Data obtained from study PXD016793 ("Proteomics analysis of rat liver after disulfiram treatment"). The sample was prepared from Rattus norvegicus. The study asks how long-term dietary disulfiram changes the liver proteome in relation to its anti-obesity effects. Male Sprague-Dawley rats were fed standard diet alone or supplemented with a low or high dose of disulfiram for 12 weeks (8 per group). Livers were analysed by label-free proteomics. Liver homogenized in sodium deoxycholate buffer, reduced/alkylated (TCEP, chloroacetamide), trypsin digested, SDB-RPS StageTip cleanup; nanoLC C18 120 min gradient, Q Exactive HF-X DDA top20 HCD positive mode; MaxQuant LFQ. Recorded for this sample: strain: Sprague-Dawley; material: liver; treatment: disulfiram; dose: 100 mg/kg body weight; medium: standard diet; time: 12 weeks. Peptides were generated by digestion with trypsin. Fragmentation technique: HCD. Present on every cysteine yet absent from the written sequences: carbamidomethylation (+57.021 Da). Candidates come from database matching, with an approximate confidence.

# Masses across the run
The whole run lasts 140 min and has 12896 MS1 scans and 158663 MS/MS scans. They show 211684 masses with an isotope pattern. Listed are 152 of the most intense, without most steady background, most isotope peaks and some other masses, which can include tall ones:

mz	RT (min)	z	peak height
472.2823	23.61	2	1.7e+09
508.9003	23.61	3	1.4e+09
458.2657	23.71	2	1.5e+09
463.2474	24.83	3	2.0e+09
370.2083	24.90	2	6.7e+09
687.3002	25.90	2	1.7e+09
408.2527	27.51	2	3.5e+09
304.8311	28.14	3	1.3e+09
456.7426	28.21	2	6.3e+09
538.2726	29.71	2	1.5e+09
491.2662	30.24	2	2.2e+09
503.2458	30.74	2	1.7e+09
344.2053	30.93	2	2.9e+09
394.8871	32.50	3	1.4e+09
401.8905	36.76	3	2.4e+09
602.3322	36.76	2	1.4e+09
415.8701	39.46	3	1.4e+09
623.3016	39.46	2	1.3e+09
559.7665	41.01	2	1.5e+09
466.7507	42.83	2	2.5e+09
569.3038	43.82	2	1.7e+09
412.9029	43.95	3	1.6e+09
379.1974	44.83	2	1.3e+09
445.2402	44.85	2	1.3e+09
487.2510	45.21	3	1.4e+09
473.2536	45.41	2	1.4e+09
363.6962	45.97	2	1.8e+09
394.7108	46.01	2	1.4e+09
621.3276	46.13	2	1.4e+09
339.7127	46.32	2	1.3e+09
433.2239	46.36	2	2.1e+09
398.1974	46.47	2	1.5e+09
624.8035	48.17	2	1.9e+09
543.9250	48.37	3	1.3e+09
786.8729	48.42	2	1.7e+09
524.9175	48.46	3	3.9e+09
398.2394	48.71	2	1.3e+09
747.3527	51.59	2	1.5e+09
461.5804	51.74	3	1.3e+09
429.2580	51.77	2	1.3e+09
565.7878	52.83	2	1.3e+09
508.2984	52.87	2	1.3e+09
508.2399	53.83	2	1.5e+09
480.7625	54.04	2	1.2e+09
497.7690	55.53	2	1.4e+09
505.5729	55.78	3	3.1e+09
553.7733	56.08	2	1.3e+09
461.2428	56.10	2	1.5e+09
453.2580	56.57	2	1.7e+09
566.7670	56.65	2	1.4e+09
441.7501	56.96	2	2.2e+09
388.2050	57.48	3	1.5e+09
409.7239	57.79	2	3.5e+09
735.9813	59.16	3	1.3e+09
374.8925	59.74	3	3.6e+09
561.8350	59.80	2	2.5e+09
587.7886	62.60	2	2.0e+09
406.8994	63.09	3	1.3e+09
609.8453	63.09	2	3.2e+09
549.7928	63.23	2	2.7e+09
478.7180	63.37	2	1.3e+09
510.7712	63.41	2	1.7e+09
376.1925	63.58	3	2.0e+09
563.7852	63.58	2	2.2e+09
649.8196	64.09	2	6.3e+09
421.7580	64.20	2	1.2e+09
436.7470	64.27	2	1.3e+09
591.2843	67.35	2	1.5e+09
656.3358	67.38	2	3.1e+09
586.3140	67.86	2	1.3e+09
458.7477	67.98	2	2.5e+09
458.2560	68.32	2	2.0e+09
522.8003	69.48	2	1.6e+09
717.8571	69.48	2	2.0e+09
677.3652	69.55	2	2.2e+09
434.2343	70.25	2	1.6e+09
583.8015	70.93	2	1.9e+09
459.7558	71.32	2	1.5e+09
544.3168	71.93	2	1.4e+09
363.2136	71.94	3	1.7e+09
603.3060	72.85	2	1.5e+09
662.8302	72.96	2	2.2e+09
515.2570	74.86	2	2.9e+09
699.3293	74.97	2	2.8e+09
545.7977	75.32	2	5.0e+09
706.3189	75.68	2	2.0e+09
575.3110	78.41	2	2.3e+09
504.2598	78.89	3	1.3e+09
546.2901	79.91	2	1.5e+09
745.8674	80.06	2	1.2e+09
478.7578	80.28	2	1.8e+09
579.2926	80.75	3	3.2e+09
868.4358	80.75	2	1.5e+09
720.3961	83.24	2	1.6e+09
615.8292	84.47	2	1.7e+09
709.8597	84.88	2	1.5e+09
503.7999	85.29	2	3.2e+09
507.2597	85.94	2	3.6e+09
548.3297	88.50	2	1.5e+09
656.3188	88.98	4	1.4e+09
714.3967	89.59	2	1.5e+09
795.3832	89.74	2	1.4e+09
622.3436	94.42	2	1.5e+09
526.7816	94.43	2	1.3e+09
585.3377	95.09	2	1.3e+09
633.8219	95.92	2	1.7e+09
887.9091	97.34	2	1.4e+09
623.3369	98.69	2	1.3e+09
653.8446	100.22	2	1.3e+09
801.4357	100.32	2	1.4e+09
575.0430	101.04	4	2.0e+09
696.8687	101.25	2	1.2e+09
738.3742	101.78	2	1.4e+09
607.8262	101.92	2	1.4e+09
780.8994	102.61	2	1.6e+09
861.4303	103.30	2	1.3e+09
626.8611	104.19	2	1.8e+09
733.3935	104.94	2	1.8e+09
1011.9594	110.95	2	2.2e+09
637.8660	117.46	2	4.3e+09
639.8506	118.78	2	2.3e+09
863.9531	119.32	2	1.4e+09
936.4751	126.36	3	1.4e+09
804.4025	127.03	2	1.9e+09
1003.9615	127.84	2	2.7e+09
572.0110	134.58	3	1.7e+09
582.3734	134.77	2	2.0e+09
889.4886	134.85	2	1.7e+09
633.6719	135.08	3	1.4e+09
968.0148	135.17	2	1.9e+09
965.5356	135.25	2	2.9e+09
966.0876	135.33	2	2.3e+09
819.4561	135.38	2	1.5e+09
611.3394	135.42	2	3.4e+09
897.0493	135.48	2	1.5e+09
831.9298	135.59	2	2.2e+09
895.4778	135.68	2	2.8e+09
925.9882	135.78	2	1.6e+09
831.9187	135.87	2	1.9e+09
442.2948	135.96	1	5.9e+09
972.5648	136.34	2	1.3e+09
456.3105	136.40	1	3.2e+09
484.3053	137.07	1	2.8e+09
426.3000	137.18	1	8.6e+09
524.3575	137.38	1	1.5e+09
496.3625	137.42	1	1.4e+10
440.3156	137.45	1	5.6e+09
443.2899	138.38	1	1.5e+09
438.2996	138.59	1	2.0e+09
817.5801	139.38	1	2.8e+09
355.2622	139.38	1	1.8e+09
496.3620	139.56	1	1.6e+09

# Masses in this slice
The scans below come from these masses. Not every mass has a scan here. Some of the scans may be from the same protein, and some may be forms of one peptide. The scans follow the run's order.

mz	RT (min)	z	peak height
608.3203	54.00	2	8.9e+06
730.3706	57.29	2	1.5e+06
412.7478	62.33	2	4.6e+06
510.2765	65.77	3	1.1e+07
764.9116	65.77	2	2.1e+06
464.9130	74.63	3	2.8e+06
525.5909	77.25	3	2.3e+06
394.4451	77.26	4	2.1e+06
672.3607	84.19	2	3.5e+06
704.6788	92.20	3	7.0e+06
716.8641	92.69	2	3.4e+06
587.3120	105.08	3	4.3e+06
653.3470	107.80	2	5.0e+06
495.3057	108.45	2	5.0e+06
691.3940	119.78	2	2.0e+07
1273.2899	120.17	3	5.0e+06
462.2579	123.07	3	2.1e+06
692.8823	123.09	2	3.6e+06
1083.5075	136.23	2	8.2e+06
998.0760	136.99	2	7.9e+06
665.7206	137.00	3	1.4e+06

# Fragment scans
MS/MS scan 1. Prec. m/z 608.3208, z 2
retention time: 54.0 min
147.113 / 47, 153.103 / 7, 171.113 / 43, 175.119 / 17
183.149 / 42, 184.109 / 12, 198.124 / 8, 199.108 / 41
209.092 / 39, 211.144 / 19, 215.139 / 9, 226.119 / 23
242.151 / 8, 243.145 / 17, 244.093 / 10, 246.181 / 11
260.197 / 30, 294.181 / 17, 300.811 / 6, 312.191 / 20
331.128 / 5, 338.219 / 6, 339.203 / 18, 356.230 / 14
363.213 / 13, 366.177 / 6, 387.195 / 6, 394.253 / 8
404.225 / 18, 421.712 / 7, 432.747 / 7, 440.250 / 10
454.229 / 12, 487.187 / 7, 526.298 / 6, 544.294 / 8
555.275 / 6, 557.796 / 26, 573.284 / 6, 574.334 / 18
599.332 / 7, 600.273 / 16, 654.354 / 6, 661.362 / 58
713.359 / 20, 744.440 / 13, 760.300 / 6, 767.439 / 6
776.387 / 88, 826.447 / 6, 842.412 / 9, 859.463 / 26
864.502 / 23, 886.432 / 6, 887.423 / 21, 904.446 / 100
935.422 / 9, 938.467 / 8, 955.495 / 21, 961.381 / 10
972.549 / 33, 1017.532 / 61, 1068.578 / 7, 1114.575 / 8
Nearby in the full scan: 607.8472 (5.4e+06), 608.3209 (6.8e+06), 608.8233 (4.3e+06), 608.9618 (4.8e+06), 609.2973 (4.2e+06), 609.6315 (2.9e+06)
Plausible peptides:
* TPLQDSGITQR, 99%
Fragment matches: 175.119 = y1 | 404.225 = y3 | 574.334 = y5 | 661.362 = y6 | 776.387 = y7 | 904.446 = y8 | 1017.532 = y9 | 1114.575 = y10 | 557.796 = y10^2 | 199.108 = b2 | 312.191 = b3 | 440.250 = b4 | 555.275 = b5 | 387.195 = y3-17 | 886.432 = y8-18 | 887.423 = y8-17 | 294.181 = b3-18 | 171.113 = a2 | 183.149 = PL-28 internal | 211.144 = PL internal | 215.139 = IT internal | 242.151 = LQ internal | 244.093 = QD internal | 339.203 = PLQ internal | 454.229 = PLQD internal

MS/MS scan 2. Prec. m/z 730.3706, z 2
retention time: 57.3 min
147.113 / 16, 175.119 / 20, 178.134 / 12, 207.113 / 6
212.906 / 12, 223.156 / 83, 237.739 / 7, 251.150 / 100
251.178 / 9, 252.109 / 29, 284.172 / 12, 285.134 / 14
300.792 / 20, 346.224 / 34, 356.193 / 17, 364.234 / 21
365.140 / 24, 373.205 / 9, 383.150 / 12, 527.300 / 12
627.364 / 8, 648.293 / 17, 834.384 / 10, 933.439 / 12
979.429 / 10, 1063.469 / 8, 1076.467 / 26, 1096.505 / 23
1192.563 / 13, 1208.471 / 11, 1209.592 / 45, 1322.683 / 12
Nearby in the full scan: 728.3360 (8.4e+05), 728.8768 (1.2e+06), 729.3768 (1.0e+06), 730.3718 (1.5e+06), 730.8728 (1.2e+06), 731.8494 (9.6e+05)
Plausible peptides:
* HLLYVADSYNHK, 99%
Fragment matches: 147.113 = y1 | 284.172 = y2 | 834.384 = y7 | 933.439 = y8 | 1096.505 = y9 | 1209.592 = y10 | 1322.683 = y11 | 251.150 = b2 | 364.234 = b3 | 527.300 = b4 | 1192.563 = y10-17 | 346.224 = b3-18 | 223.156 = a2 | 252.109 = NH internal

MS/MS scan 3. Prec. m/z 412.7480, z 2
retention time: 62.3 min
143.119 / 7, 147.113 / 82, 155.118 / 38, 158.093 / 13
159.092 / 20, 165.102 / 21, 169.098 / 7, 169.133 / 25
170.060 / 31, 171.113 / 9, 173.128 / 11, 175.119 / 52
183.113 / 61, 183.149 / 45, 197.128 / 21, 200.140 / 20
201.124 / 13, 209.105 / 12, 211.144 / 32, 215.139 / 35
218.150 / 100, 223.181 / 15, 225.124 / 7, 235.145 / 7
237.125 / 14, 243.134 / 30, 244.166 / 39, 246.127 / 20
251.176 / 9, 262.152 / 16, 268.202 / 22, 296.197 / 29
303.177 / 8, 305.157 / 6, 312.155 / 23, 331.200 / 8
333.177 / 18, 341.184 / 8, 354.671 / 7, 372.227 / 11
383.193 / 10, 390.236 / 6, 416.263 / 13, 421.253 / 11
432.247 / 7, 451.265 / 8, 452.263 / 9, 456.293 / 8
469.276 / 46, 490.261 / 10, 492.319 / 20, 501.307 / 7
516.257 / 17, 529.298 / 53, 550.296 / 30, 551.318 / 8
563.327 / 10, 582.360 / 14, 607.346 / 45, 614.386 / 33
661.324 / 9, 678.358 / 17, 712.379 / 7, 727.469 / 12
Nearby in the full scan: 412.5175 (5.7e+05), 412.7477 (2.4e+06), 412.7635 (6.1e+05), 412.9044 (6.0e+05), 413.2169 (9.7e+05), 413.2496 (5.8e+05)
Plausible peptides:
* LELPPGAK, 95%
Fragment matches: 147.113 = y1 | 218.150 = y2 | 372.227 = y4 | 469.276 = y5 | 235.145 = y5^2 | 582.360 = y6 | 243.134 = b2 | 607.346 = b6 | 200.140 = y2-18 | 201.124 = y2-17 | 225.124 = b2-18 | 215.139 = a2

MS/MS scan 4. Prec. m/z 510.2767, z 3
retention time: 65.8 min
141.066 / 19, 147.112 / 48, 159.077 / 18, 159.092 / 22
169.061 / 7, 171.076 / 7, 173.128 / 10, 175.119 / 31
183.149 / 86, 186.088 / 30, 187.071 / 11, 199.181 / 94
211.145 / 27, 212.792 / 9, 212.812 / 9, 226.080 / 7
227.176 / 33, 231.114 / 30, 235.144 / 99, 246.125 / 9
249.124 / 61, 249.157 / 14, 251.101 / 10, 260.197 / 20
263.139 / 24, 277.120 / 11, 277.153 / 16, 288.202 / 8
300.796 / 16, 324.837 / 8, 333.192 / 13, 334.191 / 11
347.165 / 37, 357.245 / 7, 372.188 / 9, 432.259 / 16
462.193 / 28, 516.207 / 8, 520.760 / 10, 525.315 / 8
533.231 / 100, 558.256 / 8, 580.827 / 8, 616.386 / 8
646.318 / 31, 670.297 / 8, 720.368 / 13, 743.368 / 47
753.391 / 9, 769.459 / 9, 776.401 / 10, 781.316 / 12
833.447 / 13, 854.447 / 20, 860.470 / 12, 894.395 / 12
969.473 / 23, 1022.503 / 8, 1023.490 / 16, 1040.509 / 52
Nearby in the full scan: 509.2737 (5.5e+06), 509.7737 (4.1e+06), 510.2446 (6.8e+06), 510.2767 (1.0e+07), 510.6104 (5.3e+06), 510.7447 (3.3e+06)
Plausible peptides:
* LLYVADTNNHQIK, 99%
Fragment matches: 147.112 = y1 | 260.197 = y2 | 525.315 = y4 | 753.391 = y6 | 854.447 = y7 | 969.473 = y8 | 1040.509 = y9 | 520.760 = y9^2 | 227.176 = b2 | 1022.503 = y9-18 | 1023.490 = y9-17 | 199.181 = a2

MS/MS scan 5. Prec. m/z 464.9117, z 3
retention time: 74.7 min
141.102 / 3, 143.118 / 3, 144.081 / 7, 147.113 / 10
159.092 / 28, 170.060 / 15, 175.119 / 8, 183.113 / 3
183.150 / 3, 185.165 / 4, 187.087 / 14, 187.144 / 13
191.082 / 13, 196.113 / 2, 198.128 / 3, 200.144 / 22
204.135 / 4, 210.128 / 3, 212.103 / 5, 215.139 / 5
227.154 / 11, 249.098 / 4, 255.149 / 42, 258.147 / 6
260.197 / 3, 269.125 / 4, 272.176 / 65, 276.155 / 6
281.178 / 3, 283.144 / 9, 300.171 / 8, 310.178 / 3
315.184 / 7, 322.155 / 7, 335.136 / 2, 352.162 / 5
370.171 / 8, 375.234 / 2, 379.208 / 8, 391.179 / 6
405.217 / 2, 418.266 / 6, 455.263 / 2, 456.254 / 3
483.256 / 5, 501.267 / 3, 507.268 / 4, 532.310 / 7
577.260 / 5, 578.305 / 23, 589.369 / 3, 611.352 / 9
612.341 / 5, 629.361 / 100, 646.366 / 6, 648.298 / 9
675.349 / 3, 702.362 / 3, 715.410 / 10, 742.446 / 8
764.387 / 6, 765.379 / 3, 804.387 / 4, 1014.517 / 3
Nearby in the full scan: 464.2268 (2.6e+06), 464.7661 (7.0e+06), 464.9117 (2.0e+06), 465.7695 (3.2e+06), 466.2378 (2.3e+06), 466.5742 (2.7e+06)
Plausible peptides:
* LQHPLGVAWDEK, 90%
Fragment matches: 147.113 = y1 | 276.155 = y2 | 391.179 = y3 | 577.260 = y4 | 648.298 = y5 | 804.387 = y7 | 1014.517 = y9 | 379.208 = b3 | 646.366 = b6 | 258.147 = y2-18 | 187.087 = y3-18^2 | 159.092 = Imm-W
Likely interfering peptide: WLPNGTLK (2+, m/z 464.77): 260.197 = y2 | 300.171 = b2 | 418.266 = y4 | 532.310 = y5 | 629.361 = y6 | 742.446 = y7

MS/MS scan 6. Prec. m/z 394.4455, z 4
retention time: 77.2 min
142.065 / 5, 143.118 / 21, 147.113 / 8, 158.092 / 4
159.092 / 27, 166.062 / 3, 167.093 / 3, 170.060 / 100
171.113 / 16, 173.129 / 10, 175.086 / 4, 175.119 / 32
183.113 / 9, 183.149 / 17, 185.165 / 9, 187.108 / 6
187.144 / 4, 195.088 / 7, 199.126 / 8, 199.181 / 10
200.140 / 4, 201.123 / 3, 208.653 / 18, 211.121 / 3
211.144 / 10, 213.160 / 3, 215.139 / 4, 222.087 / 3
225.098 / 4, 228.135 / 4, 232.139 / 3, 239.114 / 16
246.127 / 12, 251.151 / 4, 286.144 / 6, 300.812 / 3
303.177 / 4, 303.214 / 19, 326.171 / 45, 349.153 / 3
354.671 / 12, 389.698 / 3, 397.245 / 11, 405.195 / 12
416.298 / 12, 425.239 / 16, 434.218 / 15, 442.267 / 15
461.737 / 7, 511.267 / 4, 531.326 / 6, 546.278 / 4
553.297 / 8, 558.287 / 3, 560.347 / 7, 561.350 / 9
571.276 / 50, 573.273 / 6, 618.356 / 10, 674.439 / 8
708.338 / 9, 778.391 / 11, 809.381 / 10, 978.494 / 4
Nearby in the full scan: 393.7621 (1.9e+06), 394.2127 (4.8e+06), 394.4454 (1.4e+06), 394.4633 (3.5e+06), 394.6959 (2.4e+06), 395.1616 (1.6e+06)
Plausible peptides:
* WCLHSICSDLKR, 99%
Fragment matches: 175.119 = y1 | 303.214 = y2 | 416.298 = y3 | 208.653 = y3^2 | 531.326 = y4 | 618.356 = y5 | 778.391 = y6 | 389.698 = y6^2 | 978.494 = y8 | 558.287 = y9^2 | 158.092 = y1-17 | 200.140 = y3-17^2 | 159.092 = Imm-W

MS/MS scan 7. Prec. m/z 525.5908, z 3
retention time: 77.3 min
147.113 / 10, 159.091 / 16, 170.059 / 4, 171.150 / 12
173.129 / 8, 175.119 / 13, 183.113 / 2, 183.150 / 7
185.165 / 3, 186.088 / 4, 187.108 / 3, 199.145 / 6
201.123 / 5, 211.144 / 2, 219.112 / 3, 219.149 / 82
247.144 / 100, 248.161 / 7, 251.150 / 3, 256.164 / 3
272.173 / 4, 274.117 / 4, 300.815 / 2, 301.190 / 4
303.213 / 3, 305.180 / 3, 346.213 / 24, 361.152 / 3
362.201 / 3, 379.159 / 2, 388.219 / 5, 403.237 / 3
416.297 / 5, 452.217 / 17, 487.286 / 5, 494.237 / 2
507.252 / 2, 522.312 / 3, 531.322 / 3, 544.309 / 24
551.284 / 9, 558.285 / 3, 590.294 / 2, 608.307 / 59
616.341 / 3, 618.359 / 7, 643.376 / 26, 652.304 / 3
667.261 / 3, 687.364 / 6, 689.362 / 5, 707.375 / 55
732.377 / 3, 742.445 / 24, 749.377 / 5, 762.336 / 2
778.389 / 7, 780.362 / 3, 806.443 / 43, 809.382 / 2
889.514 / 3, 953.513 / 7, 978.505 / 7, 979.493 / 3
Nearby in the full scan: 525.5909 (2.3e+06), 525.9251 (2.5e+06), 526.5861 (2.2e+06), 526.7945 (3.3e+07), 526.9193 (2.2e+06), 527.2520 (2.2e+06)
The same neutral mass as scan 6, at another charge and at about the same time. Recurring here: that scan's y1, y2, y3, y4, y5, y6, y8 and y9^2.
Plausible peptides:
* WCLHSICSDLKR, 90%
Fragment matches: 175.119 = y1 | 303.213 = y2 | 416.297 = y3 | 531.322 = y4 | 618.359 = y5 | 778.389 = y6 | 978.505 = y8 | 558.285 = y9^2 | 159.091 = Imm-W

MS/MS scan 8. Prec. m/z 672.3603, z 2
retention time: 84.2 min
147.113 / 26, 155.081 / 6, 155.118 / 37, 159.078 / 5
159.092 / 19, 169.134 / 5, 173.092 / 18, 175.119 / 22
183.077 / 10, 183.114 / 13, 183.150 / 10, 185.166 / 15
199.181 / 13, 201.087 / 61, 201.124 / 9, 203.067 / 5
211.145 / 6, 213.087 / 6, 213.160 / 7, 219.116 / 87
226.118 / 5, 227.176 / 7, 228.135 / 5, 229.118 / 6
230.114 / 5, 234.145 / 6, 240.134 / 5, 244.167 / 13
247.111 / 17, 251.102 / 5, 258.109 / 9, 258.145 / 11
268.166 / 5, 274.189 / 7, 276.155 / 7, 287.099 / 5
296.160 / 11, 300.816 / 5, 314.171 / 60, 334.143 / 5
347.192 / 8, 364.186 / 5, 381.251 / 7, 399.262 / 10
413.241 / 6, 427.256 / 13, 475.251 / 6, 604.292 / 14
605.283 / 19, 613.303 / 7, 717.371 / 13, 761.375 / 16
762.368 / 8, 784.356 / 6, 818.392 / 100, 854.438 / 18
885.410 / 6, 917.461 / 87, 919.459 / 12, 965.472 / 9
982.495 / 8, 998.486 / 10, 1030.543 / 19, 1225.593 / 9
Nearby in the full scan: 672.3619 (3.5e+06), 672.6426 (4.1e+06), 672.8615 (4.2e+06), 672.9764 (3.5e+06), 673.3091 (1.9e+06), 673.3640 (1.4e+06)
Plausible peptides:
* EALIVGGVGCNVR, 99%
Fragment matches: 175.119 = y1 | 274.189 = y2 | 605.283 = y5 | 761.375 = y7 | 818.392 = y8 | 917.461 = y9 | 1030.543 = y10 | 201.087 = b2 | 314.171 = b3 | 427.256 = b4 | 183.077 = b2-18 | 296.160 = b3-18 | 173.092 = a2 | 399.262 = a4 | 185.166 = IV-28 internal | 199.181 = LI-28 internal | 213.160 = IV internal | 227.176 = LI internal

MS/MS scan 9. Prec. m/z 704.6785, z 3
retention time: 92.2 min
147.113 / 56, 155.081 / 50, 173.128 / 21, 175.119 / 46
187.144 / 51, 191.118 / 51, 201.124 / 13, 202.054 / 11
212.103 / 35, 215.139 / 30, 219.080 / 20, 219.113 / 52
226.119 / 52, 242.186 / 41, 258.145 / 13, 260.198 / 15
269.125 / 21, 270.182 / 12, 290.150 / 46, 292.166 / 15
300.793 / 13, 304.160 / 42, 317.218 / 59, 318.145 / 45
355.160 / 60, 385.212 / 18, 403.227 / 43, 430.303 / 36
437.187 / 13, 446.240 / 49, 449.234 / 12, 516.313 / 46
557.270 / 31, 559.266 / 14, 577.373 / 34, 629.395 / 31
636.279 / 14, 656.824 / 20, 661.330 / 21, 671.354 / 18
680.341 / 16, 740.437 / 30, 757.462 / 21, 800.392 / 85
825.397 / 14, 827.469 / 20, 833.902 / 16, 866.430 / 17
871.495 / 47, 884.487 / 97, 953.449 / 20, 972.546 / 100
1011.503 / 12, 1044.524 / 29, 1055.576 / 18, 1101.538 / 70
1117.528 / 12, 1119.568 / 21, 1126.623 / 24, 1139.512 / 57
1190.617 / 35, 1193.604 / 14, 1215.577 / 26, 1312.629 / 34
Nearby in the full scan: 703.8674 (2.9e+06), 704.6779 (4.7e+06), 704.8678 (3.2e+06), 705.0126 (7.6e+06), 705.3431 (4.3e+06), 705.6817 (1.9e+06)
Plausible peptides:
* PGYKPQEPNGCGSYFLGIK, 99%
Fragment matches: 147.113 = y1 | 260.198 = y2 | 317.218 = y3 | 430.303 = y4 | 577.373 = y5 | 740.437 = y6 | 827.469 = y7 | 884.487 = y8 | 1044.524 = y9 | 1101.538 = y10 | 1215.577 = y11 | 1312.629 = y12 | 656.824 = y12^2 | 833.902 = y15^2 | 155.081 = b2 | 318.145 = b3 | 446.240 = b4 | 671.354 = b6 | 800.392 = b7 | 449.234 = b8^2 | 1011.503 = b9 | 242.186 = y2-18 | 825.397 = y15-17^2 | 290.150 = a3 | 212.103 = PN internal | 226.119 = PQ internal | 269.125 = PNG internal | 292.166 = YK internal | 355.160 = PQE internal

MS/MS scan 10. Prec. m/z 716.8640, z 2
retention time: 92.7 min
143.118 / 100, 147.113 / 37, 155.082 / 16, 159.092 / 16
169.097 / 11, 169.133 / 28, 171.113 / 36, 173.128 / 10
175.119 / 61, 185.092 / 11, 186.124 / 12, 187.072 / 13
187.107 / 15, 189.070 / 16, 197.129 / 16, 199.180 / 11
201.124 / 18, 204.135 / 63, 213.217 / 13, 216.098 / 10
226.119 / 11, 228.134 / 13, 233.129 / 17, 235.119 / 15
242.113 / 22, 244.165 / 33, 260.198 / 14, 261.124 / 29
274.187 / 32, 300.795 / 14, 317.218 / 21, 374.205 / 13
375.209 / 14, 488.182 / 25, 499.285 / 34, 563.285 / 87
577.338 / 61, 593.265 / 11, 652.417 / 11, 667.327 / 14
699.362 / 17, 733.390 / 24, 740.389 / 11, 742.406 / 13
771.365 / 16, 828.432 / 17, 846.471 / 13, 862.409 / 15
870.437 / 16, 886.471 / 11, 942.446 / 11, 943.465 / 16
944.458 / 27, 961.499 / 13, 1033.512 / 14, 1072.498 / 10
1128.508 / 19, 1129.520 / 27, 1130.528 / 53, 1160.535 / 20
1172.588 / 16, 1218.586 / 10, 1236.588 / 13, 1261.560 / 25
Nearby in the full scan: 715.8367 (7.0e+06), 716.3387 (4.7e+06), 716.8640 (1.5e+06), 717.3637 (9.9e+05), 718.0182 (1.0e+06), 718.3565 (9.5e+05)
Plausible peptides:
* VPGSMDLGIPAM(ox)TK, 99%
Fragment matches: 147.113 = y1 | 563.285 = y5 | 733.390 = y7 | 846.471 = y8 | 961.499 = y9 | 1236.588 = y12 | 667.327 = y13^2 | 197.129 = b2 | 870.437 = b9 | 499.285 = y5-64 | 1172.588 = y12-64 | 1218.586 = y12-18 | 169.133 = a2 | 242.113 = PGS internal | 488.182 = PGSMD internal

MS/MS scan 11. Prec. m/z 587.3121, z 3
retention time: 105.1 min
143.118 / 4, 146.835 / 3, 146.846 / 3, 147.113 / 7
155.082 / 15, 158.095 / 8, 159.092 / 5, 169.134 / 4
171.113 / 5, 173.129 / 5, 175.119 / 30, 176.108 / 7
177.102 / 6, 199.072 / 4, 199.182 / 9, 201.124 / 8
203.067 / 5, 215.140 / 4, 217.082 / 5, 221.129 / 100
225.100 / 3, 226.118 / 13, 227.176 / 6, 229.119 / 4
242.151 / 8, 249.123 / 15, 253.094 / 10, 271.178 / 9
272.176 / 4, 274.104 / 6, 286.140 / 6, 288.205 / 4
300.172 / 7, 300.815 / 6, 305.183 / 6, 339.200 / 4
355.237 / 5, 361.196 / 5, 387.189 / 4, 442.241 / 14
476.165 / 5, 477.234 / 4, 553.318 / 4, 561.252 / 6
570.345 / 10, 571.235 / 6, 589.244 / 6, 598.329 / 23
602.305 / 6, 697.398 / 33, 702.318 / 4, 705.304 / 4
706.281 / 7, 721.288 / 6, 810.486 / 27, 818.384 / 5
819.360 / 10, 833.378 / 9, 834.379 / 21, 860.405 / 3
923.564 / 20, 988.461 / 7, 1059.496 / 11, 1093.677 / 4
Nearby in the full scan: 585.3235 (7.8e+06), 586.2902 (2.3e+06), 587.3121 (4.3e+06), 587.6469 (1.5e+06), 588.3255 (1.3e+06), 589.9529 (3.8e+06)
Plausible peptides:
* TFSDTDGLLIVGVHSAK, 99%
Fragment matches: 147.113 = y1 | 305.183 = y3 | 442.241 = y4 | 598.329 = y6 | 697.398 = y7 | 810.486 = y8 | 923.564 = y9 | 1093.677 = y11 | 249.123 = b2 | 201.124 = y2-17 | 819.360 = b8-18 | 221.129 = a2 | 143.118 = GL-28 internal | 171.113 = GL internal | 199.072 = DT-18 internal | 199.182 = LL-28 internal | 203.067 = SD internal | 217.082 = DT internal | 225.100 = HS internal | 227.176 = LL internal | 274.104 = TDG internal | 286.140 = DGL internal | 387.189 = TDGL internal

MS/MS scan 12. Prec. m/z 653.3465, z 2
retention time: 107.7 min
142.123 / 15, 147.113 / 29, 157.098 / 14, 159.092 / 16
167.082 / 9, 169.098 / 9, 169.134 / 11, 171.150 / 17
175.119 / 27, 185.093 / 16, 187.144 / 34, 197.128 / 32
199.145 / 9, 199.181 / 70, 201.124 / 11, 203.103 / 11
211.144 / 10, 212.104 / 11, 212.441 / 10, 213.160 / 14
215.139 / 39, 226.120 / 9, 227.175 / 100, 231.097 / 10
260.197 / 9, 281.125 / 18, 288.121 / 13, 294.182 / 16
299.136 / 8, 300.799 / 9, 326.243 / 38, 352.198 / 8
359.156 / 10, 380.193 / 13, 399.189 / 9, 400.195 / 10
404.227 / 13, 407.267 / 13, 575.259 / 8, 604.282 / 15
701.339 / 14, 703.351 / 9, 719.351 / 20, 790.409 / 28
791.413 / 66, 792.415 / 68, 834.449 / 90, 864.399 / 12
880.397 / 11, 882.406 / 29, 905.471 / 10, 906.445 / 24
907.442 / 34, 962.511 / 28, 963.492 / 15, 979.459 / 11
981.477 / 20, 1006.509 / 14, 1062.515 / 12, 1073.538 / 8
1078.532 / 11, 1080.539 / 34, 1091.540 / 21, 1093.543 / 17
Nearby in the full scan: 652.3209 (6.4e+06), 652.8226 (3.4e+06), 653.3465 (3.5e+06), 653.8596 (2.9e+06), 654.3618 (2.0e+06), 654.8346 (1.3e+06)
Plausible peptides:
* LTEGAPSGWFLK, 99%
Fragment matches: 147.113 = y1 | 260.197 = y2 | 407.267 = y3 | 834.449 = y7 | 962.511 = y9 | 1091.540 = y10 | 215.139 = b2 | 1073.538 = y10-18 | 197.128 = b2-18 | 187.144 = a2 | 226.120 = GAP internal | 288.121 = TEG internal | 359.156 = TEGA internal | 575.259 = PSGWF internal | 159.092 = Imm-W

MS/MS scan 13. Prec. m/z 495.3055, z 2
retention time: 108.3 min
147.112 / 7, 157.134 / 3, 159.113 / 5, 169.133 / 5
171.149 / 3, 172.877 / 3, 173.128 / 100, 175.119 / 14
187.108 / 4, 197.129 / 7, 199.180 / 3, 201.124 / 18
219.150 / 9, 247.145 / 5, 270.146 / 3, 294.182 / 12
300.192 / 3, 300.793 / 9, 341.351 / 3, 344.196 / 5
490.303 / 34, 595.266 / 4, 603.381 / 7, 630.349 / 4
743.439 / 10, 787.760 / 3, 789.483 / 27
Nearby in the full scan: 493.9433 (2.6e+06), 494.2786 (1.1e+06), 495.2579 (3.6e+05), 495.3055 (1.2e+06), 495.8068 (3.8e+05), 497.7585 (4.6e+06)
Plausible peptides:
* TVSVLPVFK, 98%
Fragment matches: 147.112 = y1 | 294.182 = y2 | 490.303 = y4 | 603.381 = y5 | 789.483 = y7 | 201.124 = b2 | 270.146 = b3-18 | 173.128 = a2 | 159.113 = VS-28 internal | 169.133 = PV-28 internal | 187.108 = VS internal | 197.129 = PV internal | 219.150 = VF-28 internal | 247.145 = VF internal | 300.192 = SVL internal | 344.196 = PVF internal

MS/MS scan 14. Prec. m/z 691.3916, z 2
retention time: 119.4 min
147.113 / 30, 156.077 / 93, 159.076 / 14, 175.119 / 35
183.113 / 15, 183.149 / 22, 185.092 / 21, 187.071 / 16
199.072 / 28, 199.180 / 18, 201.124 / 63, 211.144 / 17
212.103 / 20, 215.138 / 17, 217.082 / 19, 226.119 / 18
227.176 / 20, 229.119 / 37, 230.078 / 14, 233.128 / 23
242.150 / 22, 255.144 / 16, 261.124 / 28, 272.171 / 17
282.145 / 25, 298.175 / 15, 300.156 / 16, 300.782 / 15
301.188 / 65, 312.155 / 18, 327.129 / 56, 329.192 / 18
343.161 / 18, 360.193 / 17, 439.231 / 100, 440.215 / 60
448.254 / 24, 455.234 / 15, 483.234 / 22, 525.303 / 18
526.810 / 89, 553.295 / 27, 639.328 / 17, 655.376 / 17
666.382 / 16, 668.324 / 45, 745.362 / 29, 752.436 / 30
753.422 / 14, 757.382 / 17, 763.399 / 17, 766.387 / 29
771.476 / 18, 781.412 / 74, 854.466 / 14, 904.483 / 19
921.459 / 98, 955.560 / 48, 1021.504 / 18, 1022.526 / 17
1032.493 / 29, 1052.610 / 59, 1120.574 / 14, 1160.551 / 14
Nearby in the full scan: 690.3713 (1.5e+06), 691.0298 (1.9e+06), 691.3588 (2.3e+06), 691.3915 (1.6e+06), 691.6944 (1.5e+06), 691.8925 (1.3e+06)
Plausible peptides:
* ESLPPSPLLFPGK, 99%
Fragment matches: 147.113 = y1 | 301.188 = y3 | 448.254 = y4 | 771.476 = y7 | 955.560 = y9 | 1052.610 = y10 | 526.810 = y10^2 | 217.082 = b2 | 199.072 = b2-18 | 312.155 = b3-18 | 282.145 = PPS internal | 298.175 = SLP internal | 655.376 = PSPLLF internal

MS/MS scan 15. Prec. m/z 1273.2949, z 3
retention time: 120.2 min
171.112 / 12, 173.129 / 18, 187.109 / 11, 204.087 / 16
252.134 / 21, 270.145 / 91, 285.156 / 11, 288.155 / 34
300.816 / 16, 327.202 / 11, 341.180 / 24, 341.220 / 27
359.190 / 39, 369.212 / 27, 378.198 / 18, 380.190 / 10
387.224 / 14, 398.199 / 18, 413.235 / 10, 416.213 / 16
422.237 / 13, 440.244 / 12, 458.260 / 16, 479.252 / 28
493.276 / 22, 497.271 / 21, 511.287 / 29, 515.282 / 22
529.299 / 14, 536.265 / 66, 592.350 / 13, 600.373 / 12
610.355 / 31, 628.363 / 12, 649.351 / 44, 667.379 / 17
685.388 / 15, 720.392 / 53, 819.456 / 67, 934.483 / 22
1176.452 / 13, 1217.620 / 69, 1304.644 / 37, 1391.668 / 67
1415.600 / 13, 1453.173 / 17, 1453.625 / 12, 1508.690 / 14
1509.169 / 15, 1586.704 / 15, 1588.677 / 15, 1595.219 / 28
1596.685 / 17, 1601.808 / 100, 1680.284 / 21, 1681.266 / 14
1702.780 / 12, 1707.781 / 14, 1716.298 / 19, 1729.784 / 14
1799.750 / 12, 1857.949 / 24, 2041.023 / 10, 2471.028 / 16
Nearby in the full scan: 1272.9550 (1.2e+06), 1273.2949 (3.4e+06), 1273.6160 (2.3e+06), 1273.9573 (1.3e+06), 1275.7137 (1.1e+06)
Plausible peptides:
* VSTVAGIGVQGTDTEGGEEGDKQPISSPWDVALGTSGSK isolated at M+1, 90%
Fragment matches: 378.198 = y4 | 479.252 = y5 | 536.265 = y6 | 649.351 = y7 | 720.392 = y8 | 819.456 = y9 | 934.483 = y10 | 1217.620 = y12 | 1304.644 = y13 | 1391.668 = y14 | 1601.808 = y16 | 1857.949 = y18 | 1453.173 = y29^2 | 1595.219 = y32^2 | 1680.284 = y34^2 | 187.109 = b2 | 288.155 = b3 | 387.224 = b4 | 458.260 = b5 | 515.282 = b6 | 628.363 = b7 | 685.388 = b8 | 1508.690 = y30-17^2 | 1586.704 = y32-17^2 | 270.145 = b3-18 | 369.212 = b4-18 | 440.244 = b5-18 | 497.271 = b6-18 | 610.355 = b7-18 | 667.379 = b8-18 | 600.373 = a7 | 171.112 = VA internal | 285.156 = GVQ internal | 327.202 = GIGV internal | 341.220 = VAGI internal | 359.190 = STVA internal

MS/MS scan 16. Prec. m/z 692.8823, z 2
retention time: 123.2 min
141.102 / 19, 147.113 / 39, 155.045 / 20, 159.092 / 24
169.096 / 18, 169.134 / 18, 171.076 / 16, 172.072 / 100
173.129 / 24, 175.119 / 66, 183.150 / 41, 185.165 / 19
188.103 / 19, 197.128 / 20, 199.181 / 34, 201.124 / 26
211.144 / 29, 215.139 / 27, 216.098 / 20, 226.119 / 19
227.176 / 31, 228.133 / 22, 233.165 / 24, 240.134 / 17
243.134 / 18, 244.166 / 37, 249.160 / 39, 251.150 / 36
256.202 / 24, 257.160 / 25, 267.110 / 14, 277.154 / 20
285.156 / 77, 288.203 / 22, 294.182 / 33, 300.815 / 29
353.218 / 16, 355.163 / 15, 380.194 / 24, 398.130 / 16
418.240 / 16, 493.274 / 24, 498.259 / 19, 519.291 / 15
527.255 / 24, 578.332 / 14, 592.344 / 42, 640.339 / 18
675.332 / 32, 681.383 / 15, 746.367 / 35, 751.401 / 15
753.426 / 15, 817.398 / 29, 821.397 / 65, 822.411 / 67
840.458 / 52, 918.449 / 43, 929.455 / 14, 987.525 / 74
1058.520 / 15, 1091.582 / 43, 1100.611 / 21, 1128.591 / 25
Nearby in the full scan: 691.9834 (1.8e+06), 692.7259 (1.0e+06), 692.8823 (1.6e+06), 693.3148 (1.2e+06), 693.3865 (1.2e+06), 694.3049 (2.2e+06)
Plausible peptides:
* GNLLFSLIGEGHK, 99%
Fragment matches: 147.113 = y1 | 527.255 = y5 | 640.339 = y6 | 753.426 = y7 | 840.458 = y8 | 987.525 = y9 | 1100.611 = y10 | 172.072 = b2 | 285.156 = b3 | 155.045 = b2-17 | 257.160 = a3

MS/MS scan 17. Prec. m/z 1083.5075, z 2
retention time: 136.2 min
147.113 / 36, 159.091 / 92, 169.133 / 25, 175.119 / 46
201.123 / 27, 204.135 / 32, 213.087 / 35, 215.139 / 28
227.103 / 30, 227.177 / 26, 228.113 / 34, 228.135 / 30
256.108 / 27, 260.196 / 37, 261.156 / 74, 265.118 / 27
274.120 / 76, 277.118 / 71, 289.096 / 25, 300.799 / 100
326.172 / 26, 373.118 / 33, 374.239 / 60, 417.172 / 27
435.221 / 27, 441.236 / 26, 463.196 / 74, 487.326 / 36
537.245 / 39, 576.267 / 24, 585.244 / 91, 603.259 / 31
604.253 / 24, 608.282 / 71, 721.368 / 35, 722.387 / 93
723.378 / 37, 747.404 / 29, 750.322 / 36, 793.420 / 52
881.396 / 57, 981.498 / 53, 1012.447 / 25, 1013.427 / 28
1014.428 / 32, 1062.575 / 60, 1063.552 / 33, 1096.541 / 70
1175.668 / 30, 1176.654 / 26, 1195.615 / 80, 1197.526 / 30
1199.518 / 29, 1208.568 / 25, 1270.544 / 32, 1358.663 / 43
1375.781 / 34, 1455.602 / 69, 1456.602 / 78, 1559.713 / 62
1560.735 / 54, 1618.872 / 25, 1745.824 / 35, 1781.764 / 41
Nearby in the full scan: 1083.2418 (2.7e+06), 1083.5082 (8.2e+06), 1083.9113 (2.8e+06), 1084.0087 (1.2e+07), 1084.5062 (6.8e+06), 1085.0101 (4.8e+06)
Plausible peptides:
* GSFESVNSYVDSFMELLGGK, 99%
Fragment matches: 147.113 = y1 | 204.135 = y2 | 261.156 = y3 | 374.239 = y4 | 487.326 = y5 | 747.404 = y7 | 981.498 = y9 | 1096.541 = y10 | 1195.615 = y11 | 1358.663 = y12 | 1559.713 = y14 | 1745.824 = y16 | 274.120 = b3-18 | 228.135 = LGG internal

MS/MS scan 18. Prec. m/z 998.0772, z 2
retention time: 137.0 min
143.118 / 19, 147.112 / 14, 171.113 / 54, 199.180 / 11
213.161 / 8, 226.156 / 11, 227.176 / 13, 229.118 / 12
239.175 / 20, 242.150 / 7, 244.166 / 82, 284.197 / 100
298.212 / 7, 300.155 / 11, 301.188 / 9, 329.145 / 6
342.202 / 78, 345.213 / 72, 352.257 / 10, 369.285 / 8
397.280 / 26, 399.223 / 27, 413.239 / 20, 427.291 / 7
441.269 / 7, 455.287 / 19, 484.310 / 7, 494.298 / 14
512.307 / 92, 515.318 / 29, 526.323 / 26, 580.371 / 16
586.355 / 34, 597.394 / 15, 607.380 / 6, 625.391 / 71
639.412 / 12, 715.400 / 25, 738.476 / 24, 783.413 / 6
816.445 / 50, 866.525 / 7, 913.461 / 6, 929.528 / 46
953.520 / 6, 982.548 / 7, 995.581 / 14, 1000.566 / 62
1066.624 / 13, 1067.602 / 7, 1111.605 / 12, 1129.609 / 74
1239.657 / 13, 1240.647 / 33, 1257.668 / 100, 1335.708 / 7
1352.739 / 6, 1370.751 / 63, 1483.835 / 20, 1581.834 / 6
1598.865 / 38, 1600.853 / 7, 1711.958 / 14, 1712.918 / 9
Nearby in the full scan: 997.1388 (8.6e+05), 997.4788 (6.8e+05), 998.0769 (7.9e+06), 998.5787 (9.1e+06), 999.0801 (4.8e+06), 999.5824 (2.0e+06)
Plausible peptides:
* AVILDLLQEALTEAGLTPK, 99%
Fragment matches: 147.112 = y1 | 244.166 = y2 | 345.213 = y3 | 515.318 = y5 | 586.355 = y6 | 715.400 = y7 | 816.445 = y8 | 929.528 = y9 | 1000.566 = y10 | 1129.609 = y11 | 1257.668 = y12 | 1370.751 = y13 | 1483.835 = y14 | 1598.865 = y15 | 1711.958 = y16 | 171.113 = b2 | 284.197 = b3 | 397.280 = b4 | 512.307 = b5 | 625.391 = b6 | 738.476 = b7 | 995.581 = b9 | 1066.624 = b10 | 226.156 = y2-18 | 441.269 = y4-17 | 982.548 = y10-18 | 1111.605 = y11-18 | 1239.657 = y12-18 | 1240.647 = y12-17 | 1352.739 = y13-18 | 1581.834 = y15-17 | 494.298 = b5-18 | 607.380 = b6-18 | 143.118 = a2 | 369.285 = a4 | 484.310 = a5 | 597.394 = a6 | 199.180 = IL-28 internal | 213.161 = VI internal | 227.176 = IL internal | 229.118 = LD internal | 242.150 = LQ internal | 329.145 = QEA internal | 342.202 = ILD internal | 455.287 = ILDL internal

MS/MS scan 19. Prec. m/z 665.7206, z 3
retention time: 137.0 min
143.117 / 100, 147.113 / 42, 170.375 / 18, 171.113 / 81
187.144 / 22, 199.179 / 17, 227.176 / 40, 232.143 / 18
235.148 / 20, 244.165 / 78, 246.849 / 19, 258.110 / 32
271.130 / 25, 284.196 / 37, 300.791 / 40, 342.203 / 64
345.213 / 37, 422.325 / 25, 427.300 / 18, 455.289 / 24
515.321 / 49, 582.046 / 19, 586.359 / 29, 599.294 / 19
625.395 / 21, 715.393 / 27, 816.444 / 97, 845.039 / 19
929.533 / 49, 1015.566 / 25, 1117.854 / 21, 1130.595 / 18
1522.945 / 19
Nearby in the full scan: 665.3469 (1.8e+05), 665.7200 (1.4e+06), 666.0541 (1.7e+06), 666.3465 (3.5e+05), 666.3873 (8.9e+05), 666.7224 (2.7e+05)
Same neutral mass as scan 18, in a different charge state and at about the same time. Recurring here: that scan's y1, y2, y3, y5, y6, y7, y8 and y9.
Plausible peptides:
* AVILDLLQEALTEAGLTPK, 99%
Fragment matches: 147.113 = y1 | 244.165 = y2 | 345.213 = y3 | 515.321 = y5 | 586.359 = y6 | 715.393 = y7 | 816.444 = y8 | 929.533 = y9 | 171.113 = b2 | 284.196 = b3 | 625.395 = b6 | 143.117 = a2 | 199.179 = IL-28 internal | 227.176 = IL internal | 258.110 = QE internal | 342.203 = ILD internal | 455.289 = ILDL internal

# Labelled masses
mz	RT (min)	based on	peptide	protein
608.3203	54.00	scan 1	TPLQDSGITQR	Osgep
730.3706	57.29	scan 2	HLLYVADSYNHK	Nhlrc2
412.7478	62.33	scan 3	LELPPGAK	Nhlrc2
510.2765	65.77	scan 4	LLYVADTNNHQIK	Nhlrc2
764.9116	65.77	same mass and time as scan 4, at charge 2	LLYVADTNNHQIK	Nhlrc2
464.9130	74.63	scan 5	LQHPLGVAWDEK	Nhlrc2
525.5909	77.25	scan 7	WCLHSICSDLKR	Pla2g12b
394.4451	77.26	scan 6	WCLHSICSDLKR	Pla2g12b
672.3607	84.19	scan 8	EALIVGGVGCNVR	Osgep
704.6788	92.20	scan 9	PGYKPQEPNGCGSYFLGIK	Pla2g12b
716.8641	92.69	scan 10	VPGSMDLGIPAM(ox)TK	Pla2g12b
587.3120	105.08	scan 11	TFSDTDGLLIVGVHSAK	Nhlrc2
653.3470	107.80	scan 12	LTEGAPSGWFLK	Nhlrc2
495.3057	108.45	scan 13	TVSVLPVFK	Nhlrc2
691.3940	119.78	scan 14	ESLPPSPLLFPGK	Nhlrc2
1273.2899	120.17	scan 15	VSTVAGIGVQGTDTEGGEEGDKQPISSPWDVALGTSGSK isolated at M+1	Nhlrc2
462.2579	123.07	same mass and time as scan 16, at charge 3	GNLLFSLIGEGHK	Nhlrc2
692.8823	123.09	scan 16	GNLLFSLIGEGHK	Nhlrc2
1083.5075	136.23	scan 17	GSFESVNSYVDSFMELLGGK	Pla2g12b
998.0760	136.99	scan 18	AVILDLLQEALTEAGLTPK	Osgep
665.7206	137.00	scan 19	AVILDLLQEALTEAGLTPK	Osgep

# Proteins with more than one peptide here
- Scans 1, 8, 18 and 19: 3 peptides of tRNA N6-adenosine threonylcarbamoyltransferase (Osgep, Q9WVS2). These scans cover residues 51-69, 256-268 and 313-323 of its 335 residues.
- Scans 2, 3, 4, 5, 11, 12, 13, 14, 15 and 16: 10 peptides of NHL repeat containing 2 (Nhlrc2, A0ABK0M4I3). These scans cover residues 106-122, 172-184, 216-228, 311-349, 474-485, 487-498, 544-556, 564-572 and 619-638 of its 752 residues.
- Scans 6, 7, 9, 10 and 17: 4 peptides of Similar to phospholipase A2, group XIIB, isoform CRA_c (Pla2g12b, A6K3U7). These scans cover residues 41-60, 78-110 and 135-146 of its 220 residues.